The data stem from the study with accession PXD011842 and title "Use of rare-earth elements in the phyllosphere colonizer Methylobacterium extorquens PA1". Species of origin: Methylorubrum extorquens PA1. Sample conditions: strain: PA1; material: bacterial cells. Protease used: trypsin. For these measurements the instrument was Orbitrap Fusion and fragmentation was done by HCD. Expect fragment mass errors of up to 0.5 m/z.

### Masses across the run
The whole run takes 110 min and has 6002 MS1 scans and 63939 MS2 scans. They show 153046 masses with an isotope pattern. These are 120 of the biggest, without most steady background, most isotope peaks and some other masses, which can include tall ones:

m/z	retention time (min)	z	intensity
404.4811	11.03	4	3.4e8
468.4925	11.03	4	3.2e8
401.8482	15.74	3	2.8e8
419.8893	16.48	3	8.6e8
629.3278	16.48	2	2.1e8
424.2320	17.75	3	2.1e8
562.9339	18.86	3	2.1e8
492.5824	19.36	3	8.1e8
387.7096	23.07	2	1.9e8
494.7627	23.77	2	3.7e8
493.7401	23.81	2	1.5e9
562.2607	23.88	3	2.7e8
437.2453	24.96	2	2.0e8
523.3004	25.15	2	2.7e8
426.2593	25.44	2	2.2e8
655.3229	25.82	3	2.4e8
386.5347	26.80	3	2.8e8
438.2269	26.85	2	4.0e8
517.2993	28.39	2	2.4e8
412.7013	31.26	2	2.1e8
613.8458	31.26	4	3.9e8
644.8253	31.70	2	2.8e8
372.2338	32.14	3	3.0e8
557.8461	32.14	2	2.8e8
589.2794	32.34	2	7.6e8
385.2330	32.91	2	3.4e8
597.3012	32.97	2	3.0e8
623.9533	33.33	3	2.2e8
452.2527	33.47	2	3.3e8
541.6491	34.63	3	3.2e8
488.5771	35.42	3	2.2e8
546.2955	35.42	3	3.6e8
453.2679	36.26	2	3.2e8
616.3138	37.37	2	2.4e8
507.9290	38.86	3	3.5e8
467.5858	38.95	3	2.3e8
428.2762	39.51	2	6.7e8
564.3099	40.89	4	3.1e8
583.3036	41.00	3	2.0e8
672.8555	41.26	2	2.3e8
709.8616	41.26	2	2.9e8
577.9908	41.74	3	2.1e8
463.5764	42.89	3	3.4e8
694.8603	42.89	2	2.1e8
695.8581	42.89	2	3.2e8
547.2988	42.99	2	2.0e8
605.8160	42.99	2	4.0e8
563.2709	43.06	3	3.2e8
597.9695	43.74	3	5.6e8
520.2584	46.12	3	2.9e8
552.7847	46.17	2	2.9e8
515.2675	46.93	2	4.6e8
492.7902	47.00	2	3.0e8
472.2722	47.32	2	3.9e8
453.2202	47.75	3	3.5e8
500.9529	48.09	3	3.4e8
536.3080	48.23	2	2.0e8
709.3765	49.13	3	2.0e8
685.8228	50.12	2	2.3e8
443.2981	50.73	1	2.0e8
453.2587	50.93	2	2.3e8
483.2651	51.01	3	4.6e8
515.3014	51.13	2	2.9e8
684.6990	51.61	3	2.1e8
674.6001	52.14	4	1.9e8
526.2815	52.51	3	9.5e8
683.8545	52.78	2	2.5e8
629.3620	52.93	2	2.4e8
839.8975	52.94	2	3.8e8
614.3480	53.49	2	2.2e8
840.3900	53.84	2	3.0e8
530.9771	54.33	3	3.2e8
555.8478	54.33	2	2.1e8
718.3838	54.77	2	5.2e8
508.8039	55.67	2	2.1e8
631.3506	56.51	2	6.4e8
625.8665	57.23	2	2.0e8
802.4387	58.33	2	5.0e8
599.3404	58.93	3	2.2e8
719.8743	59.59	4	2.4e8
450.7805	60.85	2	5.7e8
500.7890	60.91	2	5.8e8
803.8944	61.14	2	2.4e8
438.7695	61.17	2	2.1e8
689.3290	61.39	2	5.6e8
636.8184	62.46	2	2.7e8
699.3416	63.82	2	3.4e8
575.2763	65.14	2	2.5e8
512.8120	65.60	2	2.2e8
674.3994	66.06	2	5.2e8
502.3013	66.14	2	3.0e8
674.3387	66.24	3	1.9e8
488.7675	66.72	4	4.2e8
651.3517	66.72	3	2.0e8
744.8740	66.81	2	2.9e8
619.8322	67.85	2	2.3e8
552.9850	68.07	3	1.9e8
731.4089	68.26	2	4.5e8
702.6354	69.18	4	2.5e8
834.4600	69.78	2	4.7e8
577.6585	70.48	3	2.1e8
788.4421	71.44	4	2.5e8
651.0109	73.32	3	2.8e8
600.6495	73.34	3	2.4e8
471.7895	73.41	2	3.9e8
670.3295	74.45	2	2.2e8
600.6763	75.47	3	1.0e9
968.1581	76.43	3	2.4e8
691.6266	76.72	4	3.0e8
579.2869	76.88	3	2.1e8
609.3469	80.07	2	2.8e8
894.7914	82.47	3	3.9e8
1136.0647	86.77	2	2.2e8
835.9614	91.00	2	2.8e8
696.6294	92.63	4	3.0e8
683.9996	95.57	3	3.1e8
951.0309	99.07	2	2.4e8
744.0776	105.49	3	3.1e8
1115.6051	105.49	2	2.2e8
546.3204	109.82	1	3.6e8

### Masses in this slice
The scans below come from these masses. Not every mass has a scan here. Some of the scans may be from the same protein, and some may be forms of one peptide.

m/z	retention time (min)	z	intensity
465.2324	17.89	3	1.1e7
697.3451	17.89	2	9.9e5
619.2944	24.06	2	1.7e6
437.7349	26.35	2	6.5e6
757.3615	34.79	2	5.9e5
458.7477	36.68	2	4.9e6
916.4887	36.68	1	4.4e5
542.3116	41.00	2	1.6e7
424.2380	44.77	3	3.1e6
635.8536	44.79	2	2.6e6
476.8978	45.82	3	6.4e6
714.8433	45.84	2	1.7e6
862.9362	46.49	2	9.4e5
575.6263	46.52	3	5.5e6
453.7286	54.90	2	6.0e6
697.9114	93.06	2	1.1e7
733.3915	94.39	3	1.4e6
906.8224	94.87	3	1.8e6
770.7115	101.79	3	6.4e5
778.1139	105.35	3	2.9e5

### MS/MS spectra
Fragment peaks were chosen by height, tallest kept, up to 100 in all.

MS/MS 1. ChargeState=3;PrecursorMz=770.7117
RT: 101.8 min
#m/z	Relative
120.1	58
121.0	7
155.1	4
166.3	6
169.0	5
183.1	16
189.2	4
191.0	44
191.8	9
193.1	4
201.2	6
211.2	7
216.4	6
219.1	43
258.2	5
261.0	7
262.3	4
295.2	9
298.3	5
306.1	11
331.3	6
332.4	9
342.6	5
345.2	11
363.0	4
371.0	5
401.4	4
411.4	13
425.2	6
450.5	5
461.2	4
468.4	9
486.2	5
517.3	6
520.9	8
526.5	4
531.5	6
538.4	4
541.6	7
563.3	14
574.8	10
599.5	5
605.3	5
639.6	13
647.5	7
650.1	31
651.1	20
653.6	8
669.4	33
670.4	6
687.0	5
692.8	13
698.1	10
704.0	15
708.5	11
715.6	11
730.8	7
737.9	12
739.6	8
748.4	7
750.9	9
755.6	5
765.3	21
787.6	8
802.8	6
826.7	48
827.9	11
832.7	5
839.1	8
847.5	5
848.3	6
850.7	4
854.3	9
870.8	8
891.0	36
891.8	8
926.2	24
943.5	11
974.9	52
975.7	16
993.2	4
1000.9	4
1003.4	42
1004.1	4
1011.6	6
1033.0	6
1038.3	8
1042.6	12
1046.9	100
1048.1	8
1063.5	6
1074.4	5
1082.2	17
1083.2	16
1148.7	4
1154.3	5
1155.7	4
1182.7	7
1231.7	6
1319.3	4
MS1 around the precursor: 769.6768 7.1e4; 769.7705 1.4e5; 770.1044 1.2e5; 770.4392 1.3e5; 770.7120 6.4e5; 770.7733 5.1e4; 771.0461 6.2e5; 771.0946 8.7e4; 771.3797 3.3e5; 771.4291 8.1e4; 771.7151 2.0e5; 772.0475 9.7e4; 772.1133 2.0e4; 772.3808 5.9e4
Annotated peaks: y(2) at 331.3 | y(10) at 1148.7 | y(10)²⁺ at 574.8 | y(11)²⁺ at 639.6 | y(12)²⁺ at 704.0 | y(16)²⁺ at 926.2 | y(17)²⁺ at 974.9 | y(18)²⁺ at 1003.4 | y(18)³⁺ at 669.4 | y(19)²⁺ at 1046.9 | y(19)³⁺ at 698.1 | y(20)²⁺ at 1082.2 | b(2) at 219.1 | b(3) at 306.1 | b(10)²⁺ at 517.3 | b(14)²⁺ at 730.8 | b(2)-H2O at 201.2 | b(4)-H2O at 345.2 | a(2) at 191.0 | y(5) or y(17)³⁺ at 650.1 | immonium F at 120.1
Candidate: FASGPAEIMEEINASIGFDRR, 0.99
Protein: Argininosuccinate lyase (argH, A9W714, Methylorubrum extorquens)

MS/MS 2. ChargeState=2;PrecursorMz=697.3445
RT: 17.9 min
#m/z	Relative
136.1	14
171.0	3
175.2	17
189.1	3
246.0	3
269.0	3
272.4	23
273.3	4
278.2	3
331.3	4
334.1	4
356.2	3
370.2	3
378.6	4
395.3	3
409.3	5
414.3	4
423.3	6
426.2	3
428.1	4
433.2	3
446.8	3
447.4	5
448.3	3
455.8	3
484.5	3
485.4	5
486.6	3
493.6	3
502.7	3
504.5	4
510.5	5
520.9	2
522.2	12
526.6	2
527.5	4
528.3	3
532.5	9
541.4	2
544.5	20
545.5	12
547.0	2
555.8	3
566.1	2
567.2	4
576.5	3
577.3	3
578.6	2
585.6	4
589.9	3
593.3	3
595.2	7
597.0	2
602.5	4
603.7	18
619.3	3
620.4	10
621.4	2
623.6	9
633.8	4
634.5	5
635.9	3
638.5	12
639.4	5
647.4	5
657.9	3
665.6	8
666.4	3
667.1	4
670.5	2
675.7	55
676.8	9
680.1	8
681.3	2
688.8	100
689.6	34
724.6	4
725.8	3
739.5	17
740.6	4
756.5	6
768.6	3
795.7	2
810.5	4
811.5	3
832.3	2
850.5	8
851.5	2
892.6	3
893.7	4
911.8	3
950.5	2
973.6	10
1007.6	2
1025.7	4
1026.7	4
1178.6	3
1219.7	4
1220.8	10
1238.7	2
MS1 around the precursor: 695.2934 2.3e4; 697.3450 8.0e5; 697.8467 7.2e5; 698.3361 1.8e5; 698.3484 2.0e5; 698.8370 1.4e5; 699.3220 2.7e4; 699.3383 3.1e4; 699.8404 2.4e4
Annotated peaks: y(1) at 175.2 | y(2) at 331.3 | y(4) at 544.5 | y(6) at 756.5 | y(10)²⁺ at 522.2 | y(11)²⁺ at 603.7 | b(4) at 409.3 | b(7) at 638.5 | b(9) at 850.5 | b(12) at 1219.7 | y(4)-NH3 at 527.5 | y(6)-NH3 at 739.5 | b(7)-H2O at 620.4 | precursor-H2O²⁺ at 688.8 | immonium Y at 136.1 | b(7)-H2O M+1 at 621.4 | b(7) M+1 at 639.4 | y(6)-NH3 M+1 at 740.6 | b(9) M+1 at 851.5
Candidate: TSYGGTAPDNVRR, 0.99
Protein: Argininosuccinate lyase (argH, A9W714, Methylorubrum extorquens)

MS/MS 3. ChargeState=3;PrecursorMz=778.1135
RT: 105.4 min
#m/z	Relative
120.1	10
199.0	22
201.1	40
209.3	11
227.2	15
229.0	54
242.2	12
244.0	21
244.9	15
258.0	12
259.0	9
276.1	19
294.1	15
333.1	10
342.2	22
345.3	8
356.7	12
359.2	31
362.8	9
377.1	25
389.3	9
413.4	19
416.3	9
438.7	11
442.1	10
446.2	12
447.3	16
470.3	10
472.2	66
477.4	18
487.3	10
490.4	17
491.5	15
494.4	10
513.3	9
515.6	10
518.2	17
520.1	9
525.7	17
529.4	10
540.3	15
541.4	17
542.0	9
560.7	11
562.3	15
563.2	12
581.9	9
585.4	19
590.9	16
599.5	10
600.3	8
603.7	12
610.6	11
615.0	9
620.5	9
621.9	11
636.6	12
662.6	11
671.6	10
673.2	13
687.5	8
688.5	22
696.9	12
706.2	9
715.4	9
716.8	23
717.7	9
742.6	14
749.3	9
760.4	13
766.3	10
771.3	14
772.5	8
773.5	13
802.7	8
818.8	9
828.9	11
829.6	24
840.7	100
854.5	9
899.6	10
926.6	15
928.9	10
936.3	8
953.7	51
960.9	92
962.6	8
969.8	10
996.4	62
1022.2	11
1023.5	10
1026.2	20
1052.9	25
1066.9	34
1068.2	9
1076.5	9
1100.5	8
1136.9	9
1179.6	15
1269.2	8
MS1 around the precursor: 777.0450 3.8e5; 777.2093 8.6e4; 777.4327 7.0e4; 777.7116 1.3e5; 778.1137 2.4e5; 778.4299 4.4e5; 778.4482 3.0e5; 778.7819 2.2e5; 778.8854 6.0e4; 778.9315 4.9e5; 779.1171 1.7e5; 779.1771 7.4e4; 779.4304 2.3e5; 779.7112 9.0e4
Annotated peaks: y(2) at 276.1 | y(3) at 389.3 | y(4) at 446.2 | y(6) at 687.5 | y(17)²⁺ at 960.9 | y(18)²⁺ at 996.4 | y(19)²⁺ at 1052.9 | b(2) at 229.0 | b(3) at 342.2 | b(4) at 413.4 | b(8) at 854.5 | y(5)-H2O at 541.4 | a(2) at 201.1
Candidate: DLLAPSTRPIEPLLEQLGLTR, 0.70
Protein: Putative Regulatory protein, LuxR (TK0001_2651, A0A2N9APM0, Methylorubrum extorquens), if the peptide is right

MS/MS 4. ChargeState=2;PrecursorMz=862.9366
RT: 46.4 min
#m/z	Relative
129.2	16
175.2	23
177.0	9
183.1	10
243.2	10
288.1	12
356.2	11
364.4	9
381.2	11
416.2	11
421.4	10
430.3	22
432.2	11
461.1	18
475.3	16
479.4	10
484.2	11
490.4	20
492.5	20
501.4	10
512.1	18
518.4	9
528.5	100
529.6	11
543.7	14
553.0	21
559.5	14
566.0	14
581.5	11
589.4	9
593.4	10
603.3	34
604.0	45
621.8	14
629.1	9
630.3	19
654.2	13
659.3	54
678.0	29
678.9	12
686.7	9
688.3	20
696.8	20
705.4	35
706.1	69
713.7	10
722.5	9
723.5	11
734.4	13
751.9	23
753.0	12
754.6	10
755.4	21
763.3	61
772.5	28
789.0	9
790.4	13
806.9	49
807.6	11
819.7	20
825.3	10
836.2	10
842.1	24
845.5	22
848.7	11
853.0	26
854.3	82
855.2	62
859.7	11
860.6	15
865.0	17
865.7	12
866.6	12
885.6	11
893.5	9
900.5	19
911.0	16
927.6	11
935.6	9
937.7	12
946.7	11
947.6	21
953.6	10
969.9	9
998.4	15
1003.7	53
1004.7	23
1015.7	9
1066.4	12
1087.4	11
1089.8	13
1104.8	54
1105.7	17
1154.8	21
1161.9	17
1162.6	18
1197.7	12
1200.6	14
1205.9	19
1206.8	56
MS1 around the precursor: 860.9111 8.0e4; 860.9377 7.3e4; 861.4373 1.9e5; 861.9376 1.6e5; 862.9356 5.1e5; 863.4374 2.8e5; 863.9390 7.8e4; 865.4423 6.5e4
Annotated peaks: y(1) at 175.2 | y(4) at 528.5 | y(5) at 659.3 | y(6) at 772.5 | y(7) at 859.7 | y(8) at 946.7 | y(9) at 1003.7 | y(10) at 1104.8 | y(10)²⁺ at 553.0 | y(11) at 1205.9 | y(13)²⁺ at 705.4 | y(14)²⁺ at 763.3 | b(7) at 722.5 | b(10) at 953.6 | b(12) at 1197.7 | b(2)-H2O at 183.1 | b(10)-H2O at 935.6 | a(6) at 593.4 | b(6)-H2O or y(11)²⁺ at 603.3 | precursor-H2O²⁺ at 854.3 | y(4) M+1 at 529.6 | y(9) M+1 at 1004.7 | y(10) M+1 at 1105.7
Candidate: LSDGFTTGSSIMPQKR, 0.99
Protein: Argininosuccinate lyase (argH, A9W714, Methylorubrum extorquens)

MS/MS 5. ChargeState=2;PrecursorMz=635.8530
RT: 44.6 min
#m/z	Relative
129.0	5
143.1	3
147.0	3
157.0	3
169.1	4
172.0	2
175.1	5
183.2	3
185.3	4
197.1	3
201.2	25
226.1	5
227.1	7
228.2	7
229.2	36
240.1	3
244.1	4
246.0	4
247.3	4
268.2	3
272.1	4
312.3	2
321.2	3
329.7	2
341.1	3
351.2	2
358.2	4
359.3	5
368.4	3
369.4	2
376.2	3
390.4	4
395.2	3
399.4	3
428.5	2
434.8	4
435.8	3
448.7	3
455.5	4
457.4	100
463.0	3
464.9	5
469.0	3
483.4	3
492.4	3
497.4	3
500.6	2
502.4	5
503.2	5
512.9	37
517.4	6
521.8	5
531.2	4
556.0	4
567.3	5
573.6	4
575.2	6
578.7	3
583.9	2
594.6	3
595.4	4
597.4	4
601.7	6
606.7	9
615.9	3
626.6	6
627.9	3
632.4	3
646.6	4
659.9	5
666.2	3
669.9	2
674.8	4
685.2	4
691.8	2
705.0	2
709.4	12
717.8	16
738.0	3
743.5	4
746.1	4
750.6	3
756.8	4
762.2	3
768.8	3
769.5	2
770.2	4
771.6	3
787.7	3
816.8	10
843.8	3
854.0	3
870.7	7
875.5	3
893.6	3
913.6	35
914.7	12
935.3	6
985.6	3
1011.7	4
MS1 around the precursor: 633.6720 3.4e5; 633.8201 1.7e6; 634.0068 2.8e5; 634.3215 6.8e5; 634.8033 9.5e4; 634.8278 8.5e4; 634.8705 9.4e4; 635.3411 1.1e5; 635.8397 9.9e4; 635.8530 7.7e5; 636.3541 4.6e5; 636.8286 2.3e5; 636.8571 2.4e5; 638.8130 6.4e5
Annotated peaks: y(1) at 175.1 | y(4) at 517.4 | y(6) at 717.8 | y(7) at 816.8 | y(8) at 913.6 | y(8)²⁺ at 457.4 | b(2) at 229.2 | b(3) at 358.2 | y(9)-H2O²⁺ at 512.9 | a(2) at 201.2 | y(8) M+1 at 914.7
Candidate: DLEPVAETLKR, 0.95
Protein: Argininosuccinate lyase (argH, A9W714, Methylorubrum extorquens)

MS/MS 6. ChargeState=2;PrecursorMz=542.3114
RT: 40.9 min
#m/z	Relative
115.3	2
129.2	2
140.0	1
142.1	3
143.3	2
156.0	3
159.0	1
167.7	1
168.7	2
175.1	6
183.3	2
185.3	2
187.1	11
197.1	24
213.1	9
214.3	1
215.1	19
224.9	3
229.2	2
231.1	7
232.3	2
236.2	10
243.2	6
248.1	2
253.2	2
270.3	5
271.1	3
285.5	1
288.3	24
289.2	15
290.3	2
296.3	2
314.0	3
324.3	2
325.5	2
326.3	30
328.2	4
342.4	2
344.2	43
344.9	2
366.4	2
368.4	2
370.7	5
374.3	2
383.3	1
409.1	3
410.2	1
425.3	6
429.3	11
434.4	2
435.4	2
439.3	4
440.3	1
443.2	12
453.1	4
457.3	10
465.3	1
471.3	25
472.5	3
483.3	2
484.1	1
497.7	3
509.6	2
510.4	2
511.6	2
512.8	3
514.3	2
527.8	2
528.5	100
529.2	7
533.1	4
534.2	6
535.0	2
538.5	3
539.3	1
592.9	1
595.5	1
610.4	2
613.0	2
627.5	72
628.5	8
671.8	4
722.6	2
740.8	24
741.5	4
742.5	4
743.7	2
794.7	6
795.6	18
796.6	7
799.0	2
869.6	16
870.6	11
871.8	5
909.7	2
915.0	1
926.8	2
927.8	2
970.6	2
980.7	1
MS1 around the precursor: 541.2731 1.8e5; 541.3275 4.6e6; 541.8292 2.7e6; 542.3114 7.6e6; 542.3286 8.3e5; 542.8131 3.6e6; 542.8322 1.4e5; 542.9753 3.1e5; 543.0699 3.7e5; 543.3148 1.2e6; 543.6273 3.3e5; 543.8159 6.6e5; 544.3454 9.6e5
Annotated peaks: y(1) at 175.1 | y(5) at 471.3 | y(5)²⁺ at 236.2 | y(6) at 528.5 | y(7) at 627.5 | y(8) at 740.8 | y(9) at 869.6 | b(2) at 215.1 | b(3) at 344.2 | b(4) at 457.3 | b(10) at 909.7 | y(6)-H2O at 510.4 | b(2)-H2O at 197.1 | b(3)-H2O at 326.3 | b(4)-H2O at 439.3 | b(5)-H2O at 538.5 | a(2) at 187.1 | a(4) at 429.3 | b(4)-H2O M+1 at 440.3 | y(5) M+1 at 472.5 | y(7) M+1 at 628.5 | y(9) M+1 at 870.6
Candidate: LTEIVGPAAGR, 0.99
Protein: Argininosuccinate lyase (argH, A9W714, Methylorubrum extorquens)

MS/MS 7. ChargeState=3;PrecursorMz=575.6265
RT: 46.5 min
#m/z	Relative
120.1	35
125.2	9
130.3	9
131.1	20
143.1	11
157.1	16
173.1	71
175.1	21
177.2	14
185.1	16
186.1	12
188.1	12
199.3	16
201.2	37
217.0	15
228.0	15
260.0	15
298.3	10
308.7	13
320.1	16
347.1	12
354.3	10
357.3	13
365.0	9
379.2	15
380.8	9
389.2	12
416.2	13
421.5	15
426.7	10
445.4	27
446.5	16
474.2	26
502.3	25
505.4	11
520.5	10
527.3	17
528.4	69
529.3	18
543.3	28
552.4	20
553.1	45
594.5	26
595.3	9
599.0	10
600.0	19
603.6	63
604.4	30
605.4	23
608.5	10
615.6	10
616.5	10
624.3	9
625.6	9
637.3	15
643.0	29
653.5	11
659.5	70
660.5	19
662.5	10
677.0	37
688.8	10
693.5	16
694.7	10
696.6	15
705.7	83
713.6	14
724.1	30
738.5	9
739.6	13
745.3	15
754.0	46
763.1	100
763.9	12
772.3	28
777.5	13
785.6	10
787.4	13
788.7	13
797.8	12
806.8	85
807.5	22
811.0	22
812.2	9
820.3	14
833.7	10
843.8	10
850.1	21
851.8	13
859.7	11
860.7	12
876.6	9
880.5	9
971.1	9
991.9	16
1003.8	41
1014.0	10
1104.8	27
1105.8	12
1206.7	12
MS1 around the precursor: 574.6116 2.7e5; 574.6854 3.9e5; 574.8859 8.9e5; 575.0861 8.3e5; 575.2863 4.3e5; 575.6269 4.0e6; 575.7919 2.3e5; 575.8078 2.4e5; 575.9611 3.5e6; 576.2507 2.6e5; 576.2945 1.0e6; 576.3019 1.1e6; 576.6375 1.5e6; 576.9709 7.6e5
The same neutral mass as scan 4, in a different charge state and at about the same time. Recurring here: that scan's y(4), y(5), y(7), y(9), y(10), y(10)²⁺, y(13)²⁺ and y(14)²⁺.
Annotated peaks: y(1) at 175.1 | y(4) at 528.4 | y(5) at 659.5 | y(7) at 859.7 | y(8)²⁺ at 474.2 | y(9) at 1003.8 | y(10) at 1104.8 | y(10)²⁺ at 553.1 | y(11)²⁺ at 603.6 | y(12)²⁺ at 677.0 | y(13)²⁺ at 705.7 | y(14)²⁺ at 763.1 | y(15)²⁺ at 806.8 | b(2) at 201.2 | b(5) at 520.5 | b(3)-H2O at 298.3 | a(2) at 173.1 | y(9)²⁺ or b(5)-H2O at 502.3 | immonium F at 120.1 | y(4) M+1 at 529.3 | y(5) M+1 at 660.5 | y(10) M+1 at 1105.8
Candidate: LSDGFTTGSSIMPQKR, 0.99
Protein: Argininosuccinate lyase (argH, A9W714, Methylorubrum extorquens)

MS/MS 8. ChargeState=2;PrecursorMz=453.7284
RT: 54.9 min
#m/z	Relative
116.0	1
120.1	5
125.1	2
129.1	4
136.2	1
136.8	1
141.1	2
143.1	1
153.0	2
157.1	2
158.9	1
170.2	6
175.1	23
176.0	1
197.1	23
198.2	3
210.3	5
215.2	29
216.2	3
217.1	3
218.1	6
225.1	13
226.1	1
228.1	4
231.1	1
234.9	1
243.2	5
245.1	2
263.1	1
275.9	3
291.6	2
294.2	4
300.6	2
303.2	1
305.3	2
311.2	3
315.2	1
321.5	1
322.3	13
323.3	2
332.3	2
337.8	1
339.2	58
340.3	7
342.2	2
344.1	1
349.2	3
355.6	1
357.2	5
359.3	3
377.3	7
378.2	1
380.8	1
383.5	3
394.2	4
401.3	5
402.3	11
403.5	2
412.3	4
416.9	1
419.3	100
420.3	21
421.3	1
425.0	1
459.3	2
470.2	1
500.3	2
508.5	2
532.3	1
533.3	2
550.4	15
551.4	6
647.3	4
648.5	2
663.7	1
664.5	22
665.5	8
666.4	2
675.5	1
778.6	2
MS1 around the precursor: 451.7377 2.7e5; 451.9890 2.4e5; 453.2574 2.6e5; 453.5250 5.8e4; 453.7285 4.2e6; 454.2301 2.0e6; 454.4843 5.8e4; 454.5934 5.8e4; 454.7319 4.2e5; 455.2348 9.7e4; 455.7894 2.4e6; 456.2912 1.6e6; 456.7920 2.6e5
Annotated peaks: y(1) at 175.1 | y(2) at 322.3 | y(3) at 419.3 | y(4) at 550.4 | y(5) at 664.5 | b(2) at 243.2 | b(3) at 357.2 | y(3)-H2O at 401.3 | y(3)-NH3 at 402.3 | y(5)-NH3 at 647.3 | b(2)-H2O at 225.1 | b(3)-H2O at 339.2 | a(2) at 215.2 | immonium F at 120.1 | y(3)-NH3 M+1 at 403.5 | y(3) M+1 at 420.3 | y(4) M+1 at 551.4 | y(5) M+1 at 665.5
Candidate: ELNMPFR, 0.99
Protein: Argininosuccinate lyase (argH, A9W714, Methylorubrum extorquens)

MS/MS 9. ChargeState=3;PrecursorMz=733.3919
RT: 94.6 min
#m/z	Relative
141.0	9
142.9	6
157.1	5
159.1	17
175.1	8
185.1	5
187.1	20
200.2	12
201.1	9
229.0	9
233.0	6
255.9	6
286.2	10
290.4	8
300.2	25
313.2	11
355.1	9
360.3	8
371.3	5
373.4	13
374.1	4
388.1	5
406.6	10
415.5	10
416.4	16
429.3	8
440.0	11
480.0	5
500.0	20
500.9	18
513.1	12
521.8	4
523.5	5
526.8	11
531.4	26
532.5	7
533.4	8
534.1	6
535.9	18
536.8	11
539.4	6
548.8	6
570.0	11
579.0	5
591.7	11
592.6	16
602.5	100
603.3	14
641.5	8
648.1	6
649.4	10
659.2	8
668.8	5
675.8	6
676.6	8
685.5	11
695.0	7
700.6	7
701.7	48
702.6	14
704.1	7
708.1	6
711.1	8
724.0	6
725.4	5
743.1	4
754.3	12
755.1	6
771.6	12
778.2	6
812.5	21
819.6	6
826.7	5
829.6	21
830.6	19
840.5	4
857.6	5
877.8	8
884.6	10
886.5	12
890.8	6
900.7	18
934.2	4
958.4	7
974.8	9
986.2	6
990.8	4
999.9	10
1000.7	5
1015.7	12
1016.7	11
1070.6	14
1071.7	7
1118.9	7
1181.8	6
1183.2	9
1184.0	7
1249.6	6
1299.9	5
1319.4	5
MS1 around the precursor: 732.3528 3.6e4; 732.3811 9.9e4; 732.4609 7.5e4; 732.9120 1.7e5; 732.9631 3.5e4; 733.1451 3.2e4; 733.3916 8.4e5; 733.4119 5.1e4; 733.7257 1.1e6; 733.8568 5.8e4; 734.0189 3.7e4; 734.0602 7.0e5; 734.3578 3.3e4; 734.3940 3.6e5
Annotated peaks: y(3) at 416.4 | y(4) at 531.4 | y(5) at 602.5 | y(6) at 701.7 | y(7) at 829.6 | y(7)²⁺ at 415.5 | y(8) at 900.7 | y(9) at 1015.7 | b(2) at 300.2 | b(6) at 771.6 | b(7) at 884.6 | b(9) at 1070.6 | b(9)²⁺ at 535.9 | b(10)²⁺ at 592.6 | b(12)²⁺ at 685.5 | y(4) M+1 at 532.5 | y(5) M+1 at 603.3 | y(6) M+1 at 702.6 | b(9) M+1 at 1071.7
Candidate: LWVRDTLDALDAQVADLQR, 0.99
Protein: Argininosuccinate lyase (argH, A9W714, Methylorubrum extorquens)

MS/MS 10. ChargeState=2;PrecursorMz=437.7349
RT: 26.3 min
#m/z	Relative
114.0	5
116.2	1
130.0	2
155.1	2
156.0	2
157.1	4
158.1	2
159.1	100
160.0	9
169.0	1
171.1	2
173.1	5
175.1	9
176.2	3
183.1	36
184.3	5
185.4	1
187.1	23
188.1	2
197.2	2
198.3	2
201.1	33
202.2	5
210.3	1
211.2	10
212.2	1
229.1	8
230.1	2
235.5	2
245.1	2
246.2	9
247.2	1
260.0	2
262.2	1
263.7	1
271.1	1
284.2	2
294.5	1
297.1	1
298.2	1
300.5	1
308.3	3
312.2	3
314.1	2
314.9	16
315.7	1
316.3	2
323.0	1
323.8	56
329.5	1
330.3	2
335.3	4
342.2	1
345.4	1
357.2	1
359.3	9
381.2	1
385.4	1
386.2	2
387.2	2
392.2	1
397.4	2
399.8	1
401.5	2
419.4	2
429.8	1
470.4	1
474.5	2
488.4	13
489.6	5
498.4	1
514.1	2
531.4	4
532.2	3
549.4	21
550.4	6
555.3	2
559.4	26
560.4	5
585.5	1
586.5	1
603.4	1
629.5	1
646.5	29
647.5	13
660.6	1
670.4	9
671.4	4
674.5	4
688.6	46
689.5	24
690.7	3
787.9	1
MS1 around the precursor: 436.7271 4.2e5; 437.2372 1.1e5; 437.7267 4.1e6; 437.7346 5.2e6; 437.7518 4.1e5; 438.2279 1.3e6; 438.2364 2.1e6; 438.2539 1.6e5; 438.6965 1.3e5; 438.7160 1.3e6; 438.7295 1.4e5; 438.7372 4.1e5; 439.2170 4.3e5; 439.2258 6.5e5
Annotated peaks: y(1) at 175.1 | y(2) at 246.2 | y(3) at 359.3 | y(4) at 488.4 | y(5) at 559.4 | y(6) at 688.6 | b(2) at 187.1 | b(3) at 316.3 | y(1)-H2O at 157.1 | y(2)-NH3 at 229.1 | y(6)-H2O at 670.4 | a(2) at 159.1 | y(5) M+1 at 560.4 | y(6) M+1 at 689.5
Candidate: SVEAEIAR, 0.99
Protein: Argininosuccinate lyase (argH, A9W714, Methylorubrum extorquens)

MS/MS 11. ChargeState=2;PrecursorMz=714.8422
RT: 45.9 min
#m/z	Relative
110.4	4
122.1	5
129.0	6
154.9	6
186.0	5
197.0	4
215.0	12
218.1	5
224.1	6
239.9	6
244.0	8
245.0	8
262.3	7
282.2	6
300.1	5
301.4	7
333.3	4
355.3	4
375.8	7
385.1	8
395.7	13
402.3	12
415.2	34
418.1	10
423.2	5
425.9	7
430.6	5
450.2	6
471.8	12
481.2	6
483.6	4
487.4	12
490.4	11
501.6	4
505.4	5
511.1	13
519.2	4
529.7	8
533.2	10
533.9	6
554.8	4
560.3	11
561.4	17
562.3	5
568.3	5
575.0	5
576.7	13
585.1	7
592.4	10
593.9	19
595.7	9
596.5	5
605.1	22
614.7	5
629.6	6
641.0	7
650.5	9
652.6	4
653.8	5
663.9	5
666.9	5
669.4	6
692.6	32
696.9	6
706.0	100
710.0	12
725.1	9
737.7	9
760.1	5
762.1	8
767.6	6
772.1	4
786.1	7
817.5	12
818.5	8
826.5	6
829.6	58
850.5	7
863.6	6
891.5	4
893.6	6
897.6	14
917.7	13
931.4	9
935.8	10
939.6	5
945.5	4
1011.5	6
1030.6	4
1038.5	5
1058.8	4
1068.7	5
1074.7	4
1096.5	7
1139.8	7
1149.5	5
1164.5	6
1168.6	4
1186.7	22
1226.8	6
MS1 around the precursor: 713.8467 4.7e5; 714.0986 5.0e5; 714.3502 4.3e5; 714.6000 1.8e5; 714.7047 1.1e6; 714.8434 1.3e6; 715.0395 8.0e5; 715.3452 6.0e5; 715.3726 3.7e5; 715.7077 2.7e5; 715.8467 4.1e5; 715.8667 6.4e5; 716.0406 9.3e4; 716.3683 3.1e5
Annotated peaks: y(2) at 262.3 | y(4) at 490.4 | y(5) at 561.4 | y(6) at 692.6 | y(7) at 829.6 | y(7)²⁺ at 415.2 | y(8)²⁺ at 471.8 | y(9)²⁺ at 529.7 | y(10) at 1186.7 | y(10)²⁺ at 593.9 | y(11)²⁺ at 650.5 | b(4) at 487.4 | b(8) at 939.6 | y(10)-H2O at 1168.6 | b(7)-H2O at 850.5 | precursor-H2O²⁺ at 706.0 | y(5) M+1 at 562.3
Candidate: ELEDIHMAVESR, 0.99
Protein: Argininosuccinate lyase (argH, A9W714, Methylorubrum extorquens)

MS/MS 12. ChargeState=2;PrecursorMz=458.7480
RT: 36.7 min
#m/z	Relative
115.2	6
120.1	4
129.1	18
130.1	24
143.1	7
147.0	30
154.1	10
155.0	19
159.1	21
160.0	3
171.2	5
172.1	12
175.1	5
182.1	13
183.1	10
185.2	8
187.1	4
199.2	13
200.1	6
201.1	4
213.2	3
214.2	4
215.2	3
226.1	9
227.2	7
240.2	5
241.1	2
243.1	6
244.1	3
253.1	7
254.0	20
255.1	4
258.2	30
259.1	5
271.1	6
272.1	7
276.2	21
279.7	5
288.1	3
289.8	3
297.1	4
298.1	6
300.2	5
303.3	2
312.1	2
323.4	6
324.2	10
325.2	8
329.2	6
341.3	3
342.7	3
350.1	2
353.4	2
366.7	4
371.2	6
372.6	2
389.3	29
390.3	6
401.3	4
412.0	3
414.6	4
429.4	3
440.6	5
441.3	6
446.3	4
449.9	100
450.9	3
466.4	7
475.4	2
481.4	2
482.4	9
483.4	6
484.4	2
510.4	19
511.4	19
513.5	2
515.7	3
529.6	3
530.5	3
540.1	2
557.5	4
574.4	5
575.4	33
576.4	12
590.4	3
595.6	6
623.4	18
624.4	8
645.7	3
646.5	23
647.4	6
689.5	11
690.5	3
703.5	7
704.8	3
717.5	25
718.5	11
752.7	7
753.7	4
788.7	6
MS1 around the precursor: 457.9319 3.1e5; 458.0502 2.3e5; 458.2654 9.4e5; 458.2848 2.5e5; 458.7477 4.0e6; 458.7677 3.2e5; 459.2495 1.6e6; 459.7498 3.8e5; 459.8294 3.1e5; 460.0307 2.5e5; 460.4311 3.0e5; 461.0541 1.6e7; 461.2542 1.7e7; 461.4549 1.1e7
Annotated peaks: y(1) at 147.0 | y(2) at 276.2 | y(3) at 389.3 | y(4) at 575.4 | y(5) at 646.5 | y(6) at 717.5 | b(3) at 271.1 | y(1)-H2O at 129.1 | y(1)-NH3 at 130.1 | y(2)-H2O at 258.2 | b(2)-H2O at 182.1 | b(3)-H2O at 253.1 | b(3)-NH3 at 254.0 | b(5)-H2O at 510.4 | b(5)-NH3 at 511.4 | b(6)-H2O at 623.4 | a(2) at 172.1 | a(3) at 243.1 | b(4)-H2O or y(5)²⁺ at 324.2 | precursor-H2O²⁺ at 449.9 | immonium W at 159.1 | y(3) M+1 at 390.3 | y(4) M+1 at 576.4 | y(5) M+1 at 647.4 | y(6) M+1 at 718.5
Candidate: QAAAWLEK, 0.99
Protein: Argininosuccinate lyase (argH, A9W714, Methylorubrum extorquens)

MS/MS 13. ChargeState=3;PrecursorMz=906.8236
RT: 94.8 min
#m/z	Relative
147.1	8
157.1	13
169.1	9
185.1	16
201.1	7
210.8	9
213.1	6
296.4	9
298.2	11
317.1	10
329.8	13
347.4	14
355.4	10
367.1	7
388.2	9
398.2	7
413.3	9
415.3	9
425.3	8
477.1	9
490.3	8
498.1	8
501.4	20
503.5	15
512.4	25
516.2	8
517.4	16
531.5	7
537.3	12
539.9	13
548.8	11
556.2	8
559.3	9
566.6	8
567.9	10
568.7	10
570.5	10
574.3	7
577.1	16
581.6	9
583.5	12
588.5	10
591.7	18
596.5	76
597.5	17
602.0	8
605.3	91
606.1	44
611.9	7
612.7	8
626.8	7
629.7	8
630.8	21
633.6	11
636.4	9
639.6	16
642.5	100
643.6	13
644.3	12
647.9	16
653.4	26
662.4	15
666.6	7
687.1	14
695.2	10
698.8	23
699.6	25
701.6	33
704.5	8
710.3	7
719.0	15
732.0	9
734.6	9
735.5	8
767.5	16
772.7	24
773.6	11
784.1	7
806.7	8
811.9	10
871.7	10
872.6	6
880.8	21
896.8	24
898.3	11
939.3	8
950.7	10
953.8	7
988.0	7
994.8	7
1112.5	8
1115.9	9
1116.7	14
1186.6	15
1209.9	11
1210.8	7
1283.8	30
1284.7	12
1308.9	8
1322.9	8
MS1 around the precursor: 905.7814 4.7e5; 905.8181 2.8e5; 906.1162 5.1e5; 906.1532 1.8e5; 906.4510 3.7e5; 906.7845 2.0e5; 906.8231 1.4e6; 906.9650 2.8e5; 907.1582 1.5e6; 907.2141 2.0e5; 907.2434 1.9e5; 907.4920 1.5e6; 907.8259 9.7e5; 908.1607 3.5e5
Annotated peaks: y(1) at 147.1 | y(4) at 388.2 | y(5) at 517.4 | y(7) at 701.6 | y(8) at 772.7 | y(9) at 871.7 | y(11) at 1115.9 | y(13) at 1283.8 | y(13)²⁺ at 642.5 | y(16)²⁺ at 784.1 | b(7) at 636.4 | b(8) at 767.5 | b(9) at 880.8 | b(12)²⁺ at 577.1 | b(13) at 1209.9 | b(13)²⁺ at 605.3 | b(14) at 1322.9 | b(13)-H2O²⁺ at 596.5 | y(8) M+1 at 773.6 | y(9) M+1 at 872.6 | b(13) M+1 at 1210.8 | y(13) M+1 at 1284.7
Candidate: GSLAHVAMLGSQGILPAEDVAAIEAGLK, 0.99
Protein: Argininosuccinate lyase (argH, A9W714, Methylorubrum extorquens)

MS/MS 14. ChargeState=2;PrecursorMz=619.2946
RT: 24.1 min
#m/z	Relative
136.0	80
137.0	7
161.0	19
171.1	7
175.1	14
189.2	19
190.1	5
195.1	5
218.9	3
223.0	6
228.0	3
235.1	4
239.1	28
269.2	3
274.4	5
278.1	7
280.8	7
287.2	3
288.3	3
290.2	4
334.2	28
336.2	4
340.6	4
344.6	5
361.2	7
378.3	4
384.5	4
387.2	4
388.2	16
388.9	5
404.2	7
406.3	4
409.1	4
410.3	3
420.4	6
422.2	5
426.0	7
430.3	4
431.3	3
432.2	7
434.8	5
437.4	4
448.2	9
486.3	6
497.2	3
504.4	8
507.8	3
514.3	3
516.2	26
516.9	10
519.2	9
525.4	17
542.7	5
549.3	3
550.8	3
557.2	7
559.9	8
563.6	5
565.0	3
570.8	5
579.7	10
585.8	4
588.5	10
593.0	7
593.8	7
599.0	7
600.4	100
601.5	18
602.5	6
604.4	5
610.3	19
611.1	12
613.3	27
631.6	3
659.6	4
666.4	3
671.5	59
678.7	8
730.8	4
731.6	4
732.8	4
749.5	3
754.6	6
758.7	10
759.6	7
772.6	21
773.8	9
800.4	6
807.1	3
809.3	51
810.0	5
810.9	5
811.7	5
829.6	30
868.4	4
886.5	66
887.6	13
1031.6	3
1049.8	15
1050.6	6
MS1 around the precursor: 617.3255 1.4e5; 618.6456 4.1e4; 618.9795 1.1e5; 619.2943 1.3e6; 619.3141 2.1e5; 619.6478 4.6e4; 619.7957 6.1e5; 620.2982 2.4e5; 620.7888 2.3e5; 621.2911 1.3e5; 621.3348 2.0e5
Against scan 2, the neutral mass is about 156.10 Da lighter. The peaks in common include scan 2's b(4) and y(1). Shifted by that mass, divided by the ion's charge: scan 2's y(4) to 388.2 (y(3) here), y(6) to 600.4 (y(5) here), y(11)²⁺ to 525.4 (y(10)²⁺ here).
Annotated peaks: y(1) at 175.1 | y(2) at 274.4 | y(3) at 388.2 | y(5) at 600.4 | y(6) at 671.5 | y(7) at 772.6 | y(8) at 829.6 | y(9) at 886.5 | y(10) at 1049.8 | y(10)²⁺ at 525.4 | b(2) at 189.2 | b(4) at 409.1 | y(4)-NH3 at 486.3 | y(7)-H2O at 754.6 | y(10)-H2O at 1031.6 | b(2)-H2O at 171.1 | b(3)-H2O at 334.2 | b(5)-H2O at 448.2 | b(6)-H2O at 549.3 | a(2) at 161.0 | immonium Y at 136.0 | y(5) M+1 at 601.5 | y(7) M+1 at 773.8 | y(9) M+1 at 887.6 | y(10) M+1 at 1050.6
Candidate: TSYGGTAPDNVR, 0.99
Protein: Argininosuccinate lyase (argH, A9W714, Methylorubrum extorquens)

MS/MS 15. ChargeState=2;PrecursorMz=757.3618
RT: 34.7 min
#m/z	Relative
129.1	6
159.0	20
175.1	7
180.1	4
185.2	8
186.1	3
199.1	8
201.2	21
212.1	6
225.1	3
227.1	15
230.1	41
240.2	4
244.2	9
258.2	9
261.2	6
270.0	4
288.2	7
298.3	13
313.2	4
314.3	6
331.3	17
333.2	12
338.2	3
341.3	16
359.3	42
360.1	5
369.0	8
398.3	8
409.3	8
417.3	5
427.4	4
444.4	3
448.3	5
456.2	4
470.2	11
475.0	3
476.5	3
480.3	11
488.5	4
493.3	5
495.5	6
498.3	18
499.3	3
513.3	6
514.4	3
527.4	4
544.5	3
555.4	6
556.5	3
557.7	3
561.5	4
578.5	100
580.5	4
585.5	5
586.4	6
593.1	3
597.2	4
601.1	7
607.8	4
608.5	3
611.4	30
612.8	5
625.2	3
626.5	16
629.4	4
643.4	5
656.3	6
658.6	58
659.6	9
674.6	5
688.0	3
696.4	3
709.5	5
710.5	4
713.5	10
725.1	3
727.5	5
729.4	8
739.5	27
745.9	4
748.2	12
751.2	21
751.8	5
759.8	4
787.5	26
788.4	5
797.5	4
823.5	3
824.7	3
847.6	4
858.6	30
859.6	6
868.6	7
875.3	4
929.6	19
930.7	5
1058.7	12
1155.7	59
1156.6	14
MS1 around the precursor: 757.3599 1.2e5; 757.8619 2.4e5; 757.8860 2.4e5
Annotated peaks: y(3) at 333.2 | y(4) at 448.3 | y(5) at 561.5 | y(6) at 658.6 | y(7) at 787.5 | y(8) at 858.6 | y(9) at 929.6 | y(10) at 1058.7 | y(11) at 1155.7 | y(11)²⁺ at 578.5 | b(2) at 159.0 | b(3) at 230.1 | b(4) at 359.3 | b(6) at 585.5 | b(7) at 656.3 | b(8) at 727.5 | b(4)-H2O at 341.3 | b(8)-H2O at 709.5 | a(4) at 331.3 | b(4) M+1 at 360.1 | y(6) M+1 at 659.6 | y(7) M+1 at 788.4 | y(8) M+1 at 859.6 | y(9) M+1 at 930.7 | y(11) M+1 at 1156.6
Candidate: TGAEPEAAEPIDSAR, 0.99
Protein: Putative Regulatory protein, LuxR (TK0001_2651, A0A2N9APM0, Methylorubrum extorquens)

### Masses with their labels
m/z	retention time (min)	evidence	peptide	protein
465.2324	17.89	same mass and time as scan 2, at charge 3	TSYGGTAPDNVRR	argH
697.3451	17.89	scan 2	TSYGGTAPDNVRR	argH
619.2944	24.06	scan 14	TSYGGTAPDNVR	argH
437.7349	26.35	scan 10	SVEAEIAR	argH
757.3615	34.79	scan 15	TGAEPEAAEPIDSAR	Putative Regulatory protein, LuxR (A0A2N9APM0)
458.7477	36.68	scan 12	QAAAWLEK	argH
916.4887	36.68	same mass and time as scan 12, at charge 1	QAAAWLEK	argH
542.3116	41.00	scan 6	LTEIVGPAAGR	argH
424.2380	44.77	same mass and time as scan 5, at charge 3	DLEPVAETLKR	argH
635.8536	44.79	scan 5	DLEPVAETLKR	argH
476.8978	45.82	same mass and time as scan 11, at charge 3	ELEDIHMAVESR	argH
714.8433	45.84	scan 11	ELEDIHMAVESR	argH
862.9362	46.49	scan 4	LSDGFTTGSSIMPQKR	argH
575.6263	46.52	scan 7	LSDGFTTGSSIMPQKR	argH
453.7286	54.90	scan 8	ELNMPFR	argH
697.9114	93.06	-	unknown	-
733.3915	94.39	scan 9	LWVRDTLDALDAQVADLQR	argH
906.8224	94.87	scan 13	GSLAHVAMLGSQGILPAEDVAAIEAGLK	argH
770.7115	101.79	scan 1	FASGPAEIMEEINASIGFDRR	argH
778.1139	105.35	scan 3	DLLAPSTRPIEPLLEQLGLTR (uncertain)	Putative Regulatory protein, LuxR (A0A2N9APM0), if the peptide is right

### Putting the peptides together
- Scans 1, 2, 4, 5, 6, 7, 8, 9, 10, 11, 12, 13 and 14: 12 peptides of Argininosuccinate lyase (argH, A9W714, Methylorubrum extorquens). These scans cover residues 10-30, 38-73, 81-103, 120-138, 270-285, 349-359, 378-384 and 437-457 of its 463 residues.